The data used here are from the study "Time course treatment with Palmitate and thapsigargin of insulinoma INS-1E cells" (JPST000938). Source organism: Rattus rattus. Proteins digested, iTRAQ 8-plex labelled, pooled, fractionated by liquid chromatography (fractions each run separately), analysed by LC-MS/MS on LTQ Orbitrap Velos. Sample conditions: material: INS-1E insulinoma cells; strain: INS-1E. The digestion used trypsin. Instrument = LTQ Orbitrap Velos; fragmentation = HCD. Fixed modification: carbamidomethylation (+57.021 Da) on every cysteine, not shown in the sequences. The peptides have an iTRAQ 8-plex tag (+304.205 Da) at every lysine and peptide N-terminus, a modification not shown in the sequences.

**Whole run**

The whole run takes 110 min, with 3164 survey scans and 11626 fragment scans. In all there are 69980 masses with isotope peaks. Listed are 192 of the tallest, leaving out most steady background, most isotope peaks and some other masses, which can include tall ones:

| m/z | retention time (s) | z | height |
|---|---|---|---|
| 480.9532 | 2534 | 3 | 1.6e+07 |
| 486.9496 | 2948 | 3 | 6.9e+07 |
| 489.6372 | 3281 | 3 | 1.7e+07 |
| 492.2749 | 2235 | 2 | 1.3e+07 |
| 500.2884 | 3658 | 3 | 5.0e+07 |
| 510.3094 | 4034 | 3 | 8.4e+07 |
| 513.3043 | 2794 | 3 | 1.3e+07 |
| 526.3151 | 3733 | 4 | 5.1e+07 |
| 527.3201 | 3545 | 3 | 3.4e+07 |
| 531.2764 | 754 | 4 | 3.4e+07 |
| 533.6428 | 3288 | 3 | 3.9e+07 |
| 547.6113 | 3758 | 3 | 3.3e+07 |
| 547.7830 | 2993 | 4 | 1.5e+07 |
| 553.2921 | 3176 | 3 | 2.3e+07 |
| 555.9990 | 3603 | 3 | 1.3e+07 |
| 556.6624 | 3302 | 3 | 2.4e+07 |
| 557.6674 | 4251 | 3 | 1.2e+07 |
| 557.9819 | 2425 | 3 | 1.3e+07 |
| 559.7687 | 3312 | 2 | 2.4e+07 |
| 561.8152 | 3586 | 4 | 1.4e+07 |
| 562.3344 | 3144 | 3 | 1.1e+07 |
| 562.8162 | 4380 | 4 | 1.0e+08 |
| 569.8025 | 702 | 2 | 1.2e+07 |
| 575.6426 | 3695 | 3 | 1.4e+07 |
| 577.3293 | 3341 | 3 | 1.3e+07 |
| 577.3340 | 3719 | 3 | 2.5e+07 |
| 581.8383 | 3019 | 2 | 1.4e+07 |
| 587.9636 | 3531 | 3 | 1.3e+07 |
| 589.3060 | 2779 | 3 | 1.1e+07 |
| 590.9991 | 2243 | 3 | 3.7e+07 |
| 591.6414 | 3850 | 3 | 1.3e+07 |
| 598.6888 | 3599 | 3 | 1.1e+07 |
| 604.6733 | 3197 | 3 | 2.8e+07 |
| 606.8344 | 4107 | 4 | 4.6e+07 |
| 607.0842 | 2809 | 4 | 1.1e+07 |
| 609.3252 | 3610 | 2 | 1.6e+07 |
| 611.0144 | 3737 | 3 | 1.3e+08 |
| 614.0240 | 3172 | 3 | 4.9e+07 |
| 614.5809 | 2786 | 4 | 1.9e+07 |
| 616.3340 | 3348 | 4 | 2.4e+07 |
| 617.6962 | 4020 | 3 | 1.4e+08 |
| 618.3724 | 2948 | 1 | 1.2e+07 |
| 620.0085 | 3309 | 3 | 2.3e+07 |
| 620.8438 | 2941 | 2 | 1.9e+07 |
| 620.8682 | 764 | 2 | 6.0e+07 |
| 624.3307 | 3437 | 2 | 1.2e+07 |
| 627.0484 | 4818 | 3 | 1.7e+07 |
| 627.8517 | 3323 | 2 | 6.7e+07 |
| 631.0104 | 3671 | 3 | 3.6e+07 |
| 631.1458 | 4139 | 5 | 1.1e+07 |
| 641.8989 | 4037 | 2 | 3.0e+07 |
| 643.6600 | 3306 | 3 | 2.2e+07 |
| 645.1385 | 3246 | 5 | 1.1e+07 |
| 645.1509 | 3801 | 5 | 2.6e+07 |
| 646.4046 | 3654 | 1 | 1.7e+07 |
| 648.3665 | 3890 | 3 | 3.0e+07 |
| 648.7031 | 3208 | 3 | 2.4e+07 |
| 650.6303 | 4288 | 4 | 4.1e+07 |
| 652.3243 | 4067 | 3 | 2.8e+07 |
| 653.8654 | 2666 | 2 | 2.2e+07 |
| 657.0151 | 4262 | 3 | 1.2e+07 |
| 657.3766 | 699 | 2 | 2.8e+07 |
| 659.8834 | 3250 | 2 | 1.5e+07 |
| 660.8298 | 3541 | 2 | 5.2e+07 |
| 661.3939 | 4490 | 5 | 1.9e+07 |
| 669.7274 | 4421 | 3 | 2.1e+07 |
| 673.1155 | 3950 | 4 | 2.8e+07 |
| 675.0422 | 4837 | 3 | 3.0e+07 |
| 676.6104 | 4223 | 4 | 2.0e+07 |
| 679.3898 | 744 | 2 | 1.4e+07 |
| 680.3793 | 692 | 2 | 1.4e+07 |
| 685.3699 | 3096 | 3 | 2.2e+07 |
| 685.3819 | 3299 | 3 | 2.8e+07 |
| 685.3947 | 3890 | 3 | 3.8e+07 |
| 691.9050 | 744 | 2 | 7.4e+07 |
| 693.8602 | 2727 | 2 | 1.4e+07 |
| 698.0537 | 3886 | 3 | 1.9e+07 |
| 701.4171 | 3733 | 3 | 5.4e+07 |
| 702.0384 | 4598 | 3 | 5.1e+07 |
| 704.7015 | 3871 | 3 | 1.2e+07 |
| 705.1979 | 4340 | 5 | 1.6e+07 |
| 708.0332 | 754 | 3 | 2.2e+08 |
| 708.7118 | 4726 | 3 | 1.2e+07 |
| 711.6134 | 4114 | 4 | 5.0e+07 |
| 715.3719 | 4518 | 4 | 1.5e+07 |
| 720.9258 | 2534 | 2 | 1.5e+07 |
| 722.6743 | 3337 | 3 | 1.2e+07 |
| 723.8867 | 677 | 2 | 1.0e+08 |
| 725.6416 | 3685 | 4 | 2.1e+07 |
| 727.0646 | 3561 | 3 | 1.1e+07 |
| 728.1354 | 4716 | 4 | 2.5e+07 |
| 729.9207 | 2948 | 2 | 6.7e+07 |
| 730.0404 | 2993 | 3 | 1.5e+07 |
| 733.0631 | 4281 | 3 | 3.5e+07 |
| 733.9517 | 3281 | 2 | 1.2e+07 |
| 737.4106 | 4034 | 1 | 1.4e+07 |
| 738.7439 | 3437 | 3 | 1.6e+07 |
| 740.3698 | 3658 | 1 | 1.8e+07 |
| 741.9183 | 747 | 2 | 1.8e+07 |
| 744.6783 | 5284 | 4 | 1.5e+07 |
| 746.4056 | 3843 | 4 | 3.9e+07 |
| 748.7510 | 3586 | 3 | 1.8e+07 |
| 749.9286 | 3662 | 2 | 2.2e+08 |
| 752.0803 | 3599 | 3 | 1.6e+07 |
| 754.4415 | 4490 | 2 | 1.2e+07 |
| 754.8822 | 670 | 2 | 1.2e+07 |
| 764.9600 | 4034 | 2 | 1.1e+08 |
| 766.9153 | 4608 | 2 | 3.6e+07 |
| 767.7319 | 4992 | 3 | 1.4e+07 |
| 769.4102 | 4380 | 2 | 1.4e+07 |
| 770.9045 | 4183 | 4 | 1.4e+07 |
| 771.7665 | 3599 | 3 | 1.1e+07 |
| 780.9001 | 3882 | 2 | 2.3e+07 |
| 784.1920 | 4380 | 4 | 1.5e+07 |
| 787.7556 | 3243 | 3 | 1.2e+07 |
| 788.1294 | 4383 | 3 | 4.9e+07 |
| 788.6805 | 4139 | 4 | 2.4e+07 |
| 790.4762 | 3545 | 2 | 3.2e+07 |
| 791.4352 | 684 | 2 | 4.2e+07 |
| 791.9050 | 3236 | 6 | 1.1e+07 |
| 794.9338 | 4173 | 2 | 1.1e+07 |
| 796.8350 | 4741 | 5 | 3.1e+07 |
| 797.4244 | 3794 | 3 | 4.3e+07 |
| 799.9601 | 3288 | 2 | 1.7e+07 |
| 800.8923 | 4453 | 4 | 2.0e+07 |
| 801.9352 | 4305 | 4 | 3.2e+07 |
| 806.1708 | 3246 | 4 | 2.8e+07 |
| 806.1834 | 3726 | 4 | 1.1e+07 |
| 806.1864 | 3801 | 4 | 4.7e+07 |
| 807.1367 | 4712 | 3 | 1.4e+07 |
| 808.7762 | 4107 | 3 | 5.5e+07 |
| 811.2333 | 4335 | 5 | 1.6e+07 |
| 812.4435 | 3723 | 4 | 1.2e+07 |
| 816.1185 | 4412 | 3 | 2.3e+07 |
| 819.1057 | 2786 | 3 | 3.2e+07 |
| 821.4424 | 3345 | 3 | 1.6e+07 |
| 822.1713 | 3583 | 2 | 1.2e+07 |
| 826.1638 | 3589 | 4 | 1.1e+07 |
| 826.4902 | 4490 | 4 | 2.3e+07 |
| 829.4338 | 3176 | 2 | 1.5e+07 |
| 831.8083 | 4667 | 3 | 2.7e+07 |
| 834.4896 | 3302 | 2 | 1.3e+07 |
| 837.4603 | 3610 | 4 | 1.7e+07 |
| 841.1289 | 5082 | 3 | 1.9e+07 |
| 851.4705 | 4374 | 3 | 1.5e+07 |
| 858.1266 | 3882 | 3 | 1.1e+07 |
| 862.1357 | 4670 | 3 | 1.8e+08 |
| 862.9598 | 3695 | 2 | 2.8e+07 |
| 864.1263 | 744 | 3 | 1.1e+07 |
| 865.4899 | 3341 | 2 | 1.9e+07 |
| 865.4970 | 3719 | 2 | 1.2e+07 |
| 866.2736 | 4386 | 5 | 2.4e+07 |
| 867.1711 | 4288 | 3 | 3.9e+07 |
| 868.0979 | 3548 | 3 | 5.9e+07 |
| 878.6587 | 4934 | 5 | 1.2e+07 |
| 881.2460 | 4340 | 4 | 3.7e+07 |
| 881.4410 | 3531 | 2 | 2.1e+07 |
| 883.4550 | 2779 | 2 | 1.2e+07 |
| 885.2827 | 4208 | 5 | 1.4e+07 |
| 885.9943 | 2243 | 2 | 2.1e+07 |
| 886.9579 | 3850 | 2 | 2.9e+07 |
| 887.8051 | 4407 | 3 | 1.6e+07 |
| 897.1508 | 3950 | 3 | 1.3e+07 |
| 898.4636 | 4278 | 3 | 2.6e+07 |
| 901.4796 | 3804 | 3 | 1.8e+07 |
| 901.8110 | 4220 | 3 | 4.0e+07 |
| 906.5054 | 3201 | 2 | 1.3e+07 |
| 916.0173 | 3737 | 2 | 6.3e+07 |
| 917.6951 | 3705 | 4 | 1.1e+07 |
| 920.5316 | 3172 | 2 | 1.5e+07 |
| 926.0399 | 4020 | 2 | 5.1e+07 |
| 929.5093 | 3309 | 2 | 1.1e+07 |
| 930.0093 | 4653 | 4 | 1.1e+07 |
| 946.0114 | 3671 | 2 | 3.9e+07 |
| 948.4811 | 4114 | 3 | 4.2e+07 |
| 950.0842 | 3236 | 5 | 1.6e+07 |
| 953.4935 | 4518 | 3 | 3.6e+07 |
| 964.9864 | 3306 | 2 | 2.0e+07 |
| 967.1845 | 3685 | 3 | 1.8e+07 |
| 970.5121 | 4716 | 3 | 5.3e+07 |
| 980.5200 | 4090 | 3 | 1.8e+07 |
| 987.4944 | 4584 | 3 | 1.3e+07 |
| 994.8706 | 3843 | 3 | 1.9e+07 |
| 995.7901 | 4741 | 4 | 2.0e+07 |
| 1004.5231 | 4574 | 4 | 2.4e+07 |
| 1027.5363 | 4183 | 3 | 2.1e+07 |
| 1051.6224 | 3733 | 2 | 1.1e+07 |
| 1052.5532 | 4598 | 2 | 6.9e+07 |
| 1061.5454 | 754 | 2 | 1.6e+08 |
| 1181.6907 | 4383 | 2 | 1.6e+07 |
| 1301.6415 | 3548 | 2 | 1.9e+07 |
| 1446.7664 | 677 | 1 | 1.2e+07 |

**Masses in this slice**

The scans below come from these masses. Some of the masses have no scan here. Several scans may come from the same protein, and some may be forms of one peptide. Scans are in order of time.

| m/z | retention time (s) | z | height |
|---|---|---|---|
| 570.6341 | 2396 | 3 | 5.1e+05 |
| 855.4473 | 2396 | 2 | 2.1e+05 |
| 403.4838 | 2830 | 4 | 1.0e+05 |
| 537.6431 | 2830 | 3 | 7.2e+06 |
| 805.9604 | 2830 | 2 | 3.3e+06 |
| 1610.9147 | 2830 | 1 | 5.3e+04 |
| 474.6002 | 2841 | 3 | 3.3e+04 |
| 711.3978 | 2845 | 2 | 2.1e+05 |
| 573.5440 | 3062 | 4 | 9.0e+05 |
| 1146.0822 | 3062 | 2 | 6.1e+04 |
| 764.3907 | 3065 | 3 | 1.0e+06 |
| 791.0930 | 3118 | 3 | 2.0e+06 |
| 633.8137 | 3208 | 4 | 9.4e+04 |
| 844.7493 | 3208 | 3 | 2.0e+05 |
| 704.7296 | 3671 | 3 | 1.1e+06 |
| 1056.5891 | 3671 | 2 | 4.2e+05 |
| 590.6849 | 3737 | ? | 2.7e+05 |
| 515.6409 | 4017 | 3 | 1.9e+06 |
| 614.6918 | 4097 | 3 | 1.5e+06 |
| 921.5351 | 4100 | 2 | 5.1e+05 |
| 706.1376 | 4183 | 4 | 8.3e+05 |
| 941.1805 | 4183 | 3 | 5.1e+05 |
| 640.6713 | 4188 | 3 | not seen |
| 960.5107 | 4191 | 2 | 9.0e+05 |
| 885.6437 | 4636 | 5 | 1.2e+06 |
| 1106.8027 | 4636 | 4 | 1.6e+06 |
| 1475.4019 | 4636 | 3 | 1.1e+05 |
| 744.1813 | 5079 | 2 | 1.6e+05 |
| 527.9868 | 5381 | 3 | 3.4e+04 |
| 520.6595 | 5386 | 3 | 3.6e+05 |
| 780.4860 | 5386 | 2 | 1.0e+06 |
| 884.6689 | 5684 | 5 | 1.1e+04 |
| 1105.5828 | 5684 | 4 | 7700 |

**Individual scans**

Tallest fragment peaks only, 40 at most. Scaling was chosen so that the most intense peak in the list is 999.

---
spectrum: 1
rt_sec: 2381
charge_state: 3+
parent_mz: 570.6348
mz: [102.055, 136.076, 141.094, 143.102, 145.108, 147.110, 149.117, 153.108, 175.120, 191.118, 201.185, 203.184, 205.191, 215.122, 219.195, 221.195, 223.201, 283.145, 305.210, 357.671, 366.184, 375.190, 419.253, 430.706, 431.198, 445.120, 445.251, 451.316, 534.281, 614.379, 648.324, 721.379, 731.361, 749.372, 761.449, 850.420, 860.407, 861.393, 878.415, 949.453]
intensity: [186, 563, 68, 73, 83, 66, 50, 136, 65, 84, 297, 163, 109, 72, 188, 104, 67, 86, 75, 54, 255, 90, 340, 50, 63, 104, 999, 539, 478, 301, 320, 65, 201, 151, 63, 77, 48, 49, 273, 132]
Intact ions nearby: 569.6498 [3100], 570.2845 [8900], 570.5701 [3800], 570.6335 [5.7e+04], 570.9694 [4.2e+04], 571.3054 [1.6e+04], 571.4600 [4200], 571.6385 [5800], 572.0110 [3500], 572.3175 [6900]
Annotation: 451.316 -> y1 +K, 614.379 -> y2 +Y, 761.449 -> y3 +F, 419.253 -> b1 +N, 534.281 -> b2 +D, 648.324 -> b3 +N, 749.372 -> b4 +T, 878.415 -> b5 +E, 949.453 -> b6 +A, 731.361 -> b4-H2O, 860.407 -> b5-H2O, 861.393 -> b5-NH3, 721.379 -> a4, 850.420 -> a5, 102.055 -> Imm-E, 136.076 -> Imm-Y, 305.210 -> tag ion
Possible peptides:
1. NDNTEAFYK - very high, 99%
Source protein: DnaJ homolog subfamily C member 3 (Dnajc3, Q9R0T3, Rattus norvegicus)

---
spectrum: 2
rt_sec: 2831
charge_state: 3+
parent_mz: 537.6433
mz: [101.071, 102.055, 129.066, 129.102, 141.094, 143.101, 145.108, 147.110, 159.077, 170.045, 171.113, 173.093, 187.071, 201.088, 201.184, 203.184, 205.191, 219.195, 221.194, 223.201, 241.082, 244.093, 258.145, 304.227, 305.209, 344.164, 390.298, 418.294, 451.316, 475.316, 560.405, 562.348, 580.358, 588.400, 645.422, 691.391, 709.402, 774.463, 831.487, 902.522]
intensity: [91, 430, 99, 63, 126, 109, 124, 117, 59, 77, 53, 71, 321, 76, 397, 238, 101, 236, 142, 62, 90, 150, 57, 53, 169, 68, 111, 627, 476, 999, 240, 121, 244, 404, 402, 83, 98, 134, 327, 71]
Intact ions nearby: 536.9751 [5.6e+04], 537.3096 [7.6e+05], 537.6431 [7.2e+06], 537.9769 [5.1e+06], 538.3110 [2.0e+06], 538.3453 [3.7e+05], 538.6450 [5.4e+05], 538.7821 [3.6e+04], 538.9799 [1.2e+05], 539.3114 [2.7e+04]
Annotation: 451.316 -> y1 +K, 580.358 -> y2 +E, 709.402 -> y3 +E, 418.294 -> b1 +L, 475.316 -> b2 +G, 588.400 -> b3 +L, 645.422 -> b4 +G, 774.463 -> b5 +E, 831.487 -> b6 +G, 902.522 -> b7 +A, 562.348 -> y2-H2O, 691.391 -> y3-H2O, 390.298 -> a1, 560.405 -> a3, 101.071 -> int GA-CO, 129.066 -> int GA, 159.077 -> int GE-CO, 171.113 -> int GL, 173.093 -> int AE-CO, 187.071 -> int GE, 201.088 -> int AE, 244.093 -> int GEG, 102.055 -> Imm-E, 305.209 -> tag ion
Possible peptides:
1. LGLGEGAEEK - very high, 99%
Source protein: Regulator of chromosome condensation 1 (Rcc1, A0A8I6AEW5, Rattus norvegicus)

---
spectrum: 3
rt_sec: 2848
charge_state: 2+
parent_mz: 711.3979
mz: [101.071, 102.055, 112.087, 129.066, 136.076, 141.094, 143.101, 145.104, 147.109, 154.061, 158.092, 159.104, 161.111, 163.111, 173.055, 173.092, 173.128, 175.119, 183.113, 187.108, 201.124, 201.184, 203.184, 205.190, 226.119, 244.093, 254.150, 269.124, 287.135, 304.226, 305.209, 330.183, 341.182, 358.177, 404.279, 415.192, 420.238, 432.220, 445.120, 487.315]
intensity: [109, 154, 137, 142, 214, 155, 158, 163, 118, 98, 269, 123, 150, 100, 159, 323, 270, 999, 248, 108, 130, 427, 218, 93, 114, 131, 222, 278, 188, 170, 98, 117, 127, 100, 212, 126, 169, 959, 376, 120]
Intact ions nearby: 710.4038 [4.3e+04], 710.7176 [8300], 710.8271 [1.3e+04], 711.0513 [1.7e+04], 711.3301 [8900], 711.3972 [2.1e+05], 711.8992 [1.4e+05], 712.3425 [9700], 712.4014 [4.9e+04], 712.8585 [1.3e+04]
Annotation: 175.119 -> y1 +R, 432.220 -> y4 +GAE, 404.279 -> b1 +V, 158.092 -> y1-NH3, 287.135 -> y2-NH3, 358.177 -> y3-NH3, 415.192 -> y4-NH3, 487.315 -> b2-H2O, 244.093 -> int DGA, 102.055 -> Imm-E, 112.087 -> Imm-R-NH3, 305.209 -> tag ion
Possible peptides:
1. VTAVSIDGAER - high, 90%
Source protein: Torsin-1A-interacting protein 2 (Tor1aip2, Q6P752, Rattus norvegicus)

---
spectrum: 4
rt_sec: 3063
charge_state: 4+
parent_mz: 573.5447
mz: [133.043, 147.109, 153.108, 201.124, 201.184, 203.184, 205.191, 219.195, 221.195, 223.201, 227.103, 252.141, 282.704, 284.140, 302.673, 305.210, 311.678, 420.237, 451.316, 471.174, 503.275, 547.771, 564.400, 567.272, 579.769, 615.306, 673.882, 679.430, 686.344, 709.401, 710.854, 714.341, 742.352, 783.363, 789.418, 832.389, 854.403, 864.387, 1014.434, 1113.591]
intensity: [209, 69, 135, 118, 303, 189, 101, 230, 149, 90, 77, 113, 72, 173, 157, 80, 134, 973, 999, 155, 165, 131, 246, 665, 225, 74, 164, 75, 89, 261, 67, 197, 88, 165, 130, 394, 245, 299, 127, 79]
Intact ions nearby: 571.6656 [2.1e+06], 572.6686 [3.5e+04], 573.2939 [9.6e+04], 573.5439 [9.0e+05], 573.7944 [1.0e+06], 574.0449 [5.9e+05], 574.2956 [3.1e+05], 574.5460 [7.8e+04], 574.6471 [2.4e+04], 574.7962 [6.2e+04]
Annotation: 451.316 -> y1 +K, 564.400 -> y2 +L, 282.704 -> y2^2+, 679.430 -> y3 +D, 673.882 -> y9^2+, 709.401 -> y10^2+ +A, 789.418 -> y11^2+ +C, 420.237 -> b1 +D, 567.272 -> b2 +M[Oxidation], 714.341 -> b3 +F, 579.769 -> b7^2+, 742.352 -> b10^2+ +VPE, 864.387 -> b12^2+ +ED, 503.275 -> b2-CH4SO, 686.344 -> a3, 227.103 -> int PE, 471.174 -> int PEED, 133.043 -> Imm-C(cam), 305.210 -> tag ion
Possible peptides:
1. DM[Oxidation]FCAGRVPEEDLK - very high, 99%
Source protein: T-complex protein 1 subunit eta (Cct7, A0A8I6AR12, Rattus norvegicus)

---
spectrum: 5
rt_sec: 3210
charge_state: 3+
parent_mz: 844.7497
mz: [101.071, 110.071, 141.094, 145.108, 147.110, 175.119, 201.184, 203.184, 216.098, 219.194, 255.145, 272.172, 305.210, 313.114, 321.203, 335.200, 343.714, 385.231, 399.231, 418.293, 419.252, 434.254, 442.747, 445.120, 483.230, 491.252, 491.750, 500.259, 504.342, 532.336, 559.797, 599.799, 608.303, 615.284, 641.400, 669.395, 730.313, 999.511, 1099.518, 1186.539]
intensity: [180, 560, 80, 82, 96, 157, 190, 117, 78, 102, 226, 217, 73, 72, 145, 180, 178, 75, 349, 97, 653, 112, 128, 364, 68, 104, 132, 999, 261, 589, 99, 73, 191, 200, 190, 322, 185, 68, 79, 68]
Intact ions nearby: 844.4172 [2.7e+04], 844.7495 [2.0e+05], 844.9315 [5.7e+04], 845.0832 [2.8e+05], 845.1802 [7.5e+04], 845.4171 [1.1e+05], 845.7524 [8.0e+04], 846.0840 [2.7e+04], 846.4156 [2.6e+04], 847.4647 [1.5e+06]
Annotation: 175.119 -> y1 +R, 272.172 -> y2 +P, 500.259 -> y4 +NN, 615.284 -> y5 +D, 730.313 -> y6 +D, 1099.518 -> y10, 1186.539 -> y11 +S, 419.252 -> b1 +N, 532.336 -> b2 +L, 669.395 -> b3 +H, 335.200 -> b3^2+, 399.231 -> b4^2+ +Q, 442.747 -> b5^2+ +S, 999.511 -> b6 +N[Deamidated], 255.145 -> y2-NH3, 483.230 -> y4-NH3, 491.252 -> b6-H2O^2+, 491.750 -> b6-NH3^2+, 608.303 -> b8-H2O^2+, 504.342 -> a2, 641.400 -> a3, 216.098 -> int QS, 101.071 -> Imm-Q, 110.071 -> Imm-H, 305.210 -> tag ion
Possible peptides:
1. NLHQSN[Deamidated]FSLSGAQIDDNNPR - high, 90%
Source protein: Dihydropyrimidinase-related protein 1 (Crmp1, Q62950, Rattus norvegicus)

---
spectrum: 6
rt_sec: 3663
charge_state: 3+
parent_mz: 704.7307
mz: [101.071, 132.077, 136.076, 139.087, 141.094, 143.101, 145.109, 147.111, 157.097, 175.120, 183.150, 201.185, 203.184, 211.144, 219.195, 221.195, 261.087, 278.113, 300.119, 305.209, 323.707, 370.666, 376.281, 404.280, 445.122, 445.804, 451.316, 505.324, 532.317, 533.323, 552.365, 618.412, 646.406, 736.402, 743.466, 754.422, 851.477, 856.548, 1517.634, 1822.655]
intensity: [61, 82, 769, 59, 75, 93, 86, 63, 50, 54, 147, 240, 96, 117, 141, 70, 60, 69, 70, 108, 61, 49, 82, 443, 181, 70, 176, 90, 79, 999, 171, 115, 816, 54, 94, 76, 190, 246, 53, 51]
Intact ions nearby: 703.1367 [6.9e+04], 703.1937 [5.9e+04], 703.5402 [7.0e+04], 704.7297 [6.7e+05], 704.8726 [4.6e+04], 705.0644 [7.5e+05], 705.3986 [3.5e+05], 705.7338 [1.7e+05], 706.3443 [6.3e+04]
Annotation: 451.316 -> y1 +K, 552.365 -> y2 +T, 754.422 -> y4 +SD, 851.477 -> y5 +P, 404.280 -> b1 +V, 533.323 -> b2 +E, 646.406 -> b3 +L, 743.466 -> b4 +P, 856.548 -> b5 +L, 376.281 -> a1, 505.324 -> a2, 618.412 -> a3, 183.150 -> int LP-CO, 211.144 -> int LP, 278.113 -> int YN, 300.119 -> int PSD, 101.071 -> Imm-Q, 136.076 -> Imm-Y, 305.209 -> tag ion
Possible peptides:
1. VELPLYNQPSDTK - very high, 99%
Source protein: Nuclear receptor co-repressor 1 (Ncor1, A0ABK0M011, Rattus norvegicus)

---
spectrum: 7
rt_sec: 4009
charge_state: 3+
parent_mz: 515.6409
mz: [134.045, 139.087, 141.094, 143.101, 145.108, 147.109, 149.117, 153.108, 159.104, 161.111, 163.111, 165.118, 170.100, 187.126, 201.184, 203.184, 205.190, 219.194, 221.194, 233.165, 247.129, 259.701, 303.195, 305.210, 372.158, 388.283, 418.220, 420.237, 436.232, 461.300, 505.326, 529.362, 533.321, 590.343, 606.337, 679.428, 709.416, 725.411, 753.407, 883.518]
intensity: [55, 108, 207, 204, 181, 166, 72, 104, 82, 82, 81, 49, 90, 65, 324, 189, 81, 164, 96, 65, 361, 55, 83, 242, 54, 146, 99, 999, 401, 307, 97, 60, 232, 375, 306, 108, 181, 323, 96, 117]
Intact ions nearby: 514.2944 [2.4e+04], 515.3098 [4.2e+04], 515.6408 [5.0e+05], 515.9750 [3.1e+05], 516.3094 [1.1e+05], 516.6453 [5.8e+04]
Annotation: none made
Possible peptides: no reliable match

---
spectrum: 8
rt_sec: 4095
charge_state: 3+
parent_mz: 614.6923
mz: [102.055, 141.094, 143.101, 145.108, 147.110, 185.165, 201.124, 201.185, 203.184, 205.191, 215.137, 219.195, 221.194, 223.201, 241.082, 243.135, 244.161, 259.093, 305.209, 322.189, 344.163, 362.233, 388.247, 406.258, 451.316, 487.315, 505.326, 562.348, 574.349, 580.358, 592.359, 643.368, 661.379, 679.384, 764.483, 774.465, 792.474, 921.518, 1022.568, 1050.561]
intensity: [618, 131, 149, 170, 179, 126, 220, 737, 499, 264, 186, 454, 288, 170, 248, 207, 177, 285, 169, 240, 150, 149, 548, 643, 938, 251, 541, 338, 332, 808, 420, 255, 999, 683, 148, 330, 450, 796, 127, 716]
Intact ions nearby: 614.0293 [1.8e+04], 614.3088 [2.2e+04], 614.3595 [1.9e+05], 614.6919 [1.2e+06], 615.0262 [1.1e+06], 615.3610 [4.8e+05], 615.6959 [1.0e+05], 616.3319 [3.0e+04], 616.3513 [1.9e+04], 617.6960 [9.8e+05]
Annotation: 451.316 -> y1 +K, 580.358 -> y2 +E, 406.258 -> b1 +T, 505.326 -> b2 +V, 592.359 -> b3 +S, 679.384 -> b4 +S, 792.474 -> b5 +L, 921.518 -> b6 +E, 1050.561 -> b7 +E, 562.348 -> y2-H2O, 388.247 -> y4-NH3^2+, 487.315 -> b2-H2O, 574.349 -> b3-H2O, 661.379 -> b4-H2O, 774.465 -> b5-H2O, 764.483 -> a5, 1022.568 -> a7, 201.124 -> int SL, 215.137 -> int LE-CO, 241.082 -> int EE-H2O, 243.135 -> int LE, 259.093 -> int EE, 102.055 -> Imm-E, 305.209 -> tag ion
Possible peptides:
1. TVSSLEEIVEK - very high, 99%
Source protein: Transmembrane protein 192 (Tmem192, Q5U1Y0, Rattus norvegicus)

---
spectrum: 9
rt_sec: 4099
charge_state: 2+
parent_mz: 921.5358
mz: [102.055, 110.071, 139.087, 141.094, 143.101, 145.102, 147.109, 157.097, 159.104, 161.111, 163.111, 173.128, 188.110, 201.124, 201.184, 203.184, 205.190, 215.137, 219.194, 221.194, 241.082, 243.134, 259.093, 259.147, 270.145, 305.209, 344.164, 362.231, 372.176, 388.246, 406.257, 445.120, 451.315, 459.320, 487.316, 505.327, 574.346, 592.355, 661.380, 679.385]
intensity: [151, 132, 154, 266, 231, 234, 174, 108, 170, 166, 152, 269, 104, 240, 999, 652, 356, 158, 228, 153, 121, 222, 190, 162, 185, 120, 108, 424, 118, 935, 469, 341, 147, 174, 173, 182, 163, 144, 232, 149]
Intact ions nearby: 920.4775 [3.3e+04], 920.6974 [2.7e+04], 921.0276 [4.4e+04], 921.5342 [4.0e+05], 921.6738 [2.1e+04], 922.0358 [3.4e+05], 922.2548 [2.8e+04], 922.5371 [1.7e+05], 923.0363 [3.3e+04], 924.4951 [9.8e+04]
The same neutral mass as scan 8, in a different charge state and at about the same time. Shared peaks include scan 8's b1, b2, b3, b4 and y1.
Annotation: 451.315 -> y1 +K, 406.257 -> b1 +T, 505.327 -> b2 +V, 592.355 -> b3 +S, 679.385 -> b4 +S, 487.316 -> b2-H2O, 574.346 -> b3-H2O, 661.380 -> b4-H2O, 102.055 -> Imm-E, 305.209 -> tag ion
Possible peptides:
1. TVSSLEEIVEK - very high, 99%
Source protein: Transmembrane protein 192 (Tmem192, Q5U1Y0, Rattus norvegicus)

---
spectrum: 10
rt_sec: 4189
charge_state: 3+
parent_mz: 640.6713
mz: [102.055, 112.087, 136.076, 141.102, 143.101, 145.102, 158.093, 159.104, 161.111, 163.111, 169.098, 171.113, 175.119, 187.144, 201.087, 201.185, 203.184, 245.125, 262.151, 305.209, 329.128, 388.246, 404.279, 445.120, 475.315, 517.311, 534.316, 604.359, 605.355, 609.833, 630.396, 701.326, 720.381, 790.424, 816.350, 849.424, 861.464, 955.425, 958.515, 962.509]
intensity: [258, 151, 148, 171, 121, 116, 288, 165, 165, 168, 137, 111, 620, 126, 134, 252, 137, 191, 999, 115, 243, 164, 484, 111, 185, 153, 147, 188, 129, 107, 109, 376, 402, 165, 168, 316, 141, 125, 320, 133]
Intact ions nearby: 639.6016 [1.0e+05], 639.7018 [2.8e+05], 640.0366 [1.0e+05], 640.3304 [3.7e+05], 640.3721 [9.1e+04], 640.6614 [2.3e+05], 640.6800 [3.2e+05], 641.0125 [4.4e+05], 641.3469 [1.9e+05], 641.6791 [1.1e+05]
Annotation: 175.119 -> y1 +R, 159.104 -> y3^2+ +AA, 517.311 -> y5 +LS, 630.396 -> y6 +L, 790.424 -> y7 +C, 861.464 -> y8 +A, 958.515 -> y9 +P, 534.316 -> b2 +TQ, 605.355 -> b3 +A, 720.381 -> b4 +D, 849.424 -> b5 +E, 962.509 -> b6 +L, 158.093 -> y1-NH3, 329.128 -> int PAC, 102.055 -> Imm-E, 112.087 -> Imm-R-NH3, 305.209 -> tag ion
Possible peptides:
1. TQADELPACLLSAAR - high, 90%
Source protein: Serine/threonine-protein kinase A-Raf (Araf, P14056, Rattus norvegicus)

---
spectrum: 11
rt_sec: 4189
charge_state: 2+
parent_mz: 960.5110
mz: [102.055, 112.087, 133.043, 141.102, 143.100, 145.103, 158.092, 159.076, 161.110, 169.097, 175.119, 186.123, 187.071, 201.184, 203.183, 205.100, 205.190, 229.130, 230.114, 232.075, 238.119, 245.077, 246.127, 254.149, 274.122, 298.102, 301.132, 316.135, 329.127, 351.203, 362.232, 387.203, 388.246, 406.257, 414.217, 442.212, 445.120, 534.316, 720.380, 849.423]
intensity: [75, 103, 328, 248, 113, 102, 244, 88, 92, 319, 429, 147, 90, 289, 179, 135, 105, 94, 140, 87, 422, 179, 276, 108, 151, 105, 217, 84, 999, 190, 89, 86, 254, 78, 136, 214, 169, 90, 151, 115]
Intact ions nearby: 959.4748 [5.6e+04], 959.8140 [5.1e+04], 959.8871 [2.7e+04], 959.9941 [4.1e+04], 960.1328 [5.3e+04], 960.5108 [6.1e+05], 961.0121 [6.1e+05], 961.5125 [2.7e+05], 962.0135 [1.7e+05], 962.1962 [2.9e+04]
The same neutral mass as scan 10, at another charge and at about the same time. Shared peaks include scan 10's b2, b4, b5 and y1.
Annotation: 175.119 -> y1 +R, 406.257 -> b1 +T, 534.316 -> b2 +Q, 720.380 -> b4 +AD, 849.423 -> b5 +E, 158.092 -> y1-NH3, 229.130 -> y2-NH3, 102.055 -> Imm-E, 112.087 -> Imm-R-NH3, 133.043 -> Imm-C(cam)
Possible peptides:
1. TQADELPACLLSAAR - high, 90%
Source protein: Serine/threonine-protein kinase A-Raf (Araf, P14056, Rattus norvegicus)

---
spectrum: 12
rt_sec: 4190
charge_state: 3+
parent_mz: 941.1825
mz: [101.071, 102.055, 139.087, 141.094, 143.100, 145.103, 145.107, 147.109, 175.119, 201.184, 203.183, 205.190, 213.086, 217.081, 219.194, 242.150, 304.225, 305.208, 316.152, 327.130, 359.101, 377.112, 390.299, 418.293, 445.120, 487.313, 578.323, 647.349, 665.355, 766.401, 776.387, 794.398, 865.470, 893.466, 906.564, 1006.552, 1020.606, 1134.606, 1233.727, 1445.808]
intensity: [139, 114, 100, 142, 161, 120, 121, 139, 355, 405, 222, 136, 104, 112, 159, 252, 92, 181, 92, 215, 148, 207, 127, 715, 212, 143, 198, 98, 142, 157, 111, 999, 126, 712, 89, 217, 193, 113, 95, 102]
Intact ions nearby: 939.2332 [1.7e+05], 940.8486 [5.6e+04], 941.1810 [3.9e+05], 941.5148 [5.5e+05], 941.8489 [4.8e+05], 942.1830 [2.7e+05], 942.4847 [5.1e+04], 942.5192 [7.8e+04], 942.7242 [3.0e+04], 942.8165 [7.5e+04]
Annotation: 175.119 -> y1 +R, 906.564 -> y5, 1020.606 -> y6 +N, 1233.727 -> y8 +NV, 1445.808 -> y10 +PD, 418.293 -> b1 +I, 578.323 -> b2 +C, 665.355 -> b3 +S, 794.398 -> b4 +E, 893.466 -> b5 +V, 1006.552 -> b6 +L, 1134.606 -> b7 +Q, 647.349 -> b3-H2O, 776.387 -> b4-H2O, 390.299 -> a1, 766.401 -> a4, 865.470 -> a5, 213.086 -> int PD, 217.081 -> int SE, 242.150 -> int LQ, 316.152 -> int SEV, 327.130 -> int PDN, 359.101 -> int CSE-H2O, 377.112 -> int CSE, 101.071 -> Imm-Q, 102.055 -> Imm-E, 305.208 -> tag ion
Possible peptides:
1. ICSEVLQLEPDNVNALKDR - very high, 99%
Source protein: DnaJ homolog subfamily C member 3 (Dnajc3, Q9R0T3, Rattus norvegicus)

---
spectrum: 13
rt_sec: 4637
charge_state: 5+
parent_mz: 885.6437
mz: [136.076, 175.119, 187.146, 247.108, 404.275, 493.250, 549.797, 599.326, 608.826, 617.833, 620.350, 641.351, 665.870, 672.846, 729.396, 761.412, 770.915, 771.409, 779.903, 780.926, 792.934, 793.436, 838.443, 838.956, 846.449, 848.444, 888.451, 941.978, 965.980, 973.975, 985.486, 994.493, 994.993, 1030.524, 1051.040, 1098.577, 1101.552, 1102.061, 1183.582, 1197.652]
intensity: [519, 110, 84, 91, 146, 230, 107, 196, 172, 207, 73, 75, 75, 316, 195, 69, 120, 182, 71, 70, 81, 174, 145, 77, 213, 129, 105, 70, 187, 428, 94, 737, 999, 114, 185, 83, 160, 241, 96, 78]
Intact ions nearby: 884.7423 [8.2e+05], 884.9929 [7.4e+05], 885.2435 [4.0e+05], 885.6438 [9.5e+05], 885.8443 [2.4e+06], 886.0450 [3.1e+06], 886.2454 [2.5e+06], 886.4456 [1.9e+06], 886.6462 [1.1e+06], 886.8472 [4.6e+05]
Annotation: 175.119 -> y1 +R, 620.350 -> y5, 846.449 -> y7 +PE, 792.934 -> y14^2+, 965.980 -> y17^2+ +CGE, 994.493 -> y18^2+ +G, 1051.040 -> y19^2+ +L, 1101.552 -> y20^2+ +T, 404.275 -> b1 +V, 848.444 -> b6, 985.486 -> b7 +H, 493.250 -> b7^2+, 1098.577 -> b8 +L, 549.797 -> b8^2+, 1197.652 -> b9 +V, 599.326 -> b9^2+, 672.846 -> b10^2+ +M[Oxidation], 729.396 -> b11^2+ +L, 779.903 -> b12^2+ +T, 973.975 -> b16^2+, 1030.524 -> b17^2+ +L, 770.915 -> b12-H2O^2+, 771.409 -> b12-NH3^2+, 247.108 -> int VM[Oxidation], 136.076 -> Imm-Y, 994.993 -> y18^2+ M+1, 1102.061 -> y20^2+ M+1
Possible peptides:
1. VASGNDHLVM[Oxidation]LTTDGDLYTLGCGEQGQLGRVPELFANR - high, 90%
Source protein: Regulator of chromosome condensation 1 (Rcc1, A0A8I6AEW5, Rattus norvegicus)

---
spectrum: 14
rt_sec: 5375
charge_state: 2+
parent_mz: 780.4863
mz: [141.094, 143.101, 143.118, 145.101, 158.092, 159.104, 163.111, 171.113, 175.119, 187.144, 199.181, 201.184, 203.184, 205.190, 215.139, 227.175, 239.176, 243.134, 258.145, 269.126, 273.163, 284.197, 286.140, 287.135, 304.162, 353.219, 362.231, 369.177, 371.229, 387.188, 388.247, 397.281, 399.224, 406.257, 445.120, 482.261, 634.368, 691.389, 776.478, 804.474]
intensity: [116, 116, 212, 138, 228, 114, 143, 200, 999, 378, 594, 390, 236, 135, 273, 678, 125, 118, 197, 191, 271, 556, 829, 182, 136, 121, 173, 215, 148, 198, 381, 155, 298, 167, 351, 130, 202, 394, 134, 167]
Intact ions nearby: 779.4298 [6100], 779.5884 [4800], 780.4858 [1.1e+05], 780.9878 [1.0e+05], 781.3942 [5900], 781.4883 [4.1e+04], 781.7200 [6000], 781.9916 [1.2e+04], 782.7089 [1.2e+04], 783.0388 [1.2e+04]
Annotation: 175.119 -> y1 +R, 304.162 -> y2 +E, 406.257 -> b1 +T, 634.368 -> b3 +ID, 691.389 -> b4 +G, 804.474 -> b5 +I, 158.092 -> y1-NH3, 287.135 -> y2-NH3, 776.478 -> a5, 284.197 -> int GIL, 286.140 -> int IDG, 397.281 -> int GILL, 399.224 -> int IDGI
Possible peptides:
1. TIDGILLLIER - very high, 99%
Source protein: Cullin-4B (Cul4b, A6JMK5, Rattus norvegicus)

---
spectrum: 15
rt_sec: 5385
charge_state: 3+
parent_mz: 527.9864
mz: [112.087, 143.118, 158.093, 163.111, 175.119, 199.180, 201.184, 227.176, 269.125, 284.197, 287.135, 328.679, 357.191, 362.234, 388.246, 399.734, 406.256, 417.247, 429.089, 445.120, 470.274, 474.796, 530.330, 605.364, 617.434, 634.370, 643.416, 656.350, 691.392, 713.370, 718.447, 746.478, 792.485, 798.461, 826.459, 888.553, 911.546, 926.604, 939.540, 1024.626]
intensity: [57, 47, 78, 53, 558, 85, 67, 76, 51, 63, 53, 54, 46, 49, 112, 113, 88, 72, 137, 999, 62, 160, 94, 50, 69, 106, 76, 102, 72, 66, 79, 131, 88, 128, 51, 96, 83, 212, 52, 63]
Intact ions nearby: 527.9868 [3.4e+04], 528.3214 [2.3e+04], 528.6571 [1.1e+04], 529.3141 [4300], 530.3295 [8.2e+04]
Relative to scan 14, this peptide measures about 21.98 Da heavier. Recurring here: that scan's b1 and y1. Moved by the same mass: that scan's b3 to 656.350, b4 to 713.370, b5 to 826.459.
Annotation: 175.119 -> y1 +R, 417.247 -> y3 +IE, 530.330 -> y4 +L, 643.416 -> y5 +L, 926.604 -> y8 +GIL, 406.256 -> b1 +T, 656.350 -> b3 +ID[Cation:Na], 713.370 -> b4 +G, 826.459 -> b5 +I, 939.540 -> b6 +L, 158.093 -> y1-NH3, 287.135 -> y2-NH3, 798.461 -> a5, 911.546 -> a6, 284.197 -> int GIL, 112.087 -> Imm-R-NH3
Possible peptides:
1. TIDGILLLIER + a sodium ion in place of a proton (+21.982 Da) (site open) - high, 90%
Source protein: Cullin-4B (Cul4b, A6JMK5, Rattus norvegicus)

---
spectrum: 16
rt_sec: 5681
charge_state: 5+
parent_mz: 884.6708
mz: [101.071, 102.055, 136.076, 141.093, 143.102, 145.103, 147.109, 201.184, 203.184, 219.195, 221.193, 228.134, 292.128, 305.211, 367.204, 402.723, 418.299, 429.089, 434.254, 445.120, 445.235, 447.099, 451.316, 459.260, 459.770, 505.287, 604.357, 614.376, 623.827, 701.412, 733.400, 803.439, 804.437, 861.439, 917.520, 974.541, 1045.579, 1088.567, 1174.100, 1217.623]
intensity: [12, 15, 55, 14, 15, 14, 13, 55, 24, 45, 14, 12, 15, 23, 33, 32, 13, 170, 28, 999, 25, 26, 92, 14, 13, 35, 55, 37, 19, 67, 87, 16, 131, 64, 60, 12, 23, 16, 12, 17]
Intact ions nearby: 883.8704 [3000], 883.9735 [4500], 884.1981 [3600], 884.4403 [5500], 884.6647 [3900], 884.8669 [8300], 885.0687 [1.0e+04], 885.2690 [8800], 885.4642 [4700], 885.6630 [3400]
Annotation: 451.316 -> y1 +K, 614.376 -> y2 +Y, 701.412 -> y3 +S, 861.439 -> y4 +C, 1088.567 -> y6 +NL, 434.254 -> b1 +E, 505.287 -> b2 +A, 604.357 -> b3 +V, 733.400 -> b4 +E, 804.437 -> b5 +A, 917.520 -> b6 +I, 1045.579 -> b7 +Q, 101.071 -> Imm-Q, 102.055 -> Imm-E, 136.076 -> Imm-Y, 305.211 -> tag ion
Possible peptides:
1. EAVEAIQNSTSIKYNLEELYQAVENLCSYK - high, 90%
Source protein: Cullin-4B (Cul4b, A6JMK5, Rattus norvegicus)

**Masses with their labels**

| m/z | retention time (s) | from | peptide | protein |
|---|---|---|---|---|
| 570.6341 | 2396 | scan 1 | NDNTEAFYK | Dnajc3 |
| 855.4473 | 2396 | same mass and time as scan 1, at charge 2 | NDNTEAFYK | Dnajc3 |
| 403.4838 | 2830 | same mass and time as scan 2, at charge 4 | LGLGEGAEEK | Rcc1 |
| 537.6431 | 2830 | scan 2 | LGLGEGAEEK | Rcc1 |
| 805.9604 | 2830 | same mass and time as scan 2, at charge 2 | LGLGEGAEEK | Rcc1 |
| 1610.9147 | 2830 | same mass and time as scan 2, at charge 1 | LGLGEGAEEK | Rcc1 |
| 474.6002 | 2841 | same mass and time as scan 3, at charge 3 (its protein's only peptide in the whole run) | VTAVSIDGAER | Tor1aip2 (rests on one peptide) |
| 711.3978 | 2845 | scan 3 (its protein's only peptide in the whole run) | VTAVSIDGAER | Tor1aip2 (rests on one peptide) |
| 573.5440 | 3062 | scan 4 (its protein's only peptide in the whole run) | DM[Oxidation]FCAGRVPEEDLK | Cct7 (rests on one peptide) |
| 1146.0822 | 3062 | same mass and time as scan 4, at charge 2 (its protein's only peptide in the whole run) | DM[Oxidation]FCAGRVPEEDLK | Cct7 (rests on one peptide) |
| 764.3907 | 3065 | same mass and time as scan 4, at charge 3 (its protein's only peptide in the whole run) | DM[Oxidation]FCAGRVPEEDLK | Cct7 (rests on one peptide) |
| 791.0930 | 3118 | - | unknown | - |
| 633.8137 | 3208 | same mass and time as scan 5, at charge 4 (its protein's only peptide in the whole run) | NLHQSN[Deamidated]FSLSGAQIDDNNPR | Crmp1 (rests on one peptide) |
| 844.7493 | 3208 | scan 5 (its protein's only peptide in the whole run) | NLHQSN[Deamidated]FSLSGAQIDDNNPR | Crmp1 (rests on one peptide) |
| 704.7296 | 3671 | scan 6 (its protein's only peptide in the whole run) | VELPLYNQPSDTK | Ncor1 (rests on one peptide) |
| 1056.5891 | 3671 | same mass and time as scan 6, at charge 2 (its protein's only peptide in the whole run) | VELPLYNQPSDTK | Ncor1 (rests on one peptide) |
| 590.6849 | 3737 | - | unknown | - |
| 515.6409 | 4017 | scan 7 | unknown | - |
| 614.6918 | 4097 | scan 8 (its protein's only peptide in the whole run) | TVSSLEEIVEK | Tmem192 (rests on one peptide) |
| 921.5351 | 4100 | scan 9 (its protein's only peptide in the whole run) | TVSSLEEIVEK | Tmem192 (rests on one peptide) |
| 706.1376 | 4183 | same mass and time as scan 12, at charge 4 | ICSEVLQLEPDNVNALKDR | Dnajc3 |
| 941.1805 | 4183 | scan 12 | ICSEVLQLEPDNVNALKDR | Dnajc3 |
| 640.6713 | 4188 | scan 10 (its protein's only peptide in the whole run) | TQADELPACLLSAAR | Araf (rests on one peptide) |
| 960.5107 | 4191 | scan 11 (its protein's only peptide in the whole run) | TQADELPACLLSAAR | Araf (rests on one peptide) |
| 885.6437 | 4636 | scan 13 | VASGNDHLVM[Oxidation]LTTDGDLYTLGCGEQGQLGRVPELFANR | Rcc1 |
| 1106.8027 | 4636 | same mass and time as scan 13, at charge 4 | VASGNDHLVM[Oxidation]LTTDGDLYTLGCGEQGQLGRVPELFANR | Rcc1 |
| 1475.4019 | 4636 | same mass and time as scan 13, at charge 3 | VASGNDHLVM[Oxidation]LTTDGDLYTLGCGEQGQLGRVPELFANR | Rcc1 |
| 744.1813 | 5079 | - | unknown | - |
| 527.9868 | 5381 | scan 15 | TIDGILLLIER with a sodium ion in place of a proton (+21.982 Da); the site is not settled | Cul4b |
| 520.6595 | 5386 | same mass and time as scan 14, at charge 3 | TIDGILLLIER | Cul4b |
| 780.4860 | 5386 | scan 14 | TIDGILLLIER | Cul4b |
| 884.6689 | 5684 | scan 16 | EAVEAIQNSTSIKYNLEELYQAVENLCSYK | Cul4b |
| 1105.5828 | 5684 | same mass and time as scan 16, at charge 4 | EAVEAIQNSTSIKYNLEELYQAVENLCSYK | Cul4b |

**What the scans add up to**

- Scans 1 and 12: 2 peptides of DnaJ homolog subfamily C member 3 (Dnajc3, Q9R0T3, Rattus norvegicus). These scans cover residues 219-227 and 328-346 of its 504 residues.
- Scans 2 and 13: 2 peptides of Regulator of chromosome condensation 1 (Rcc1, A0A8I6AEW5, Rattus norvegicus). These scans cover residues 258-295 and 407-416 of its 502 residues.
- Scans 14, 15 and 16: 2 peptides of Cullin-4B (Cul4b, A6JMK5, Rattus norvegicus). These scans cover residues 280-309 and 404-414 of its 971 residues.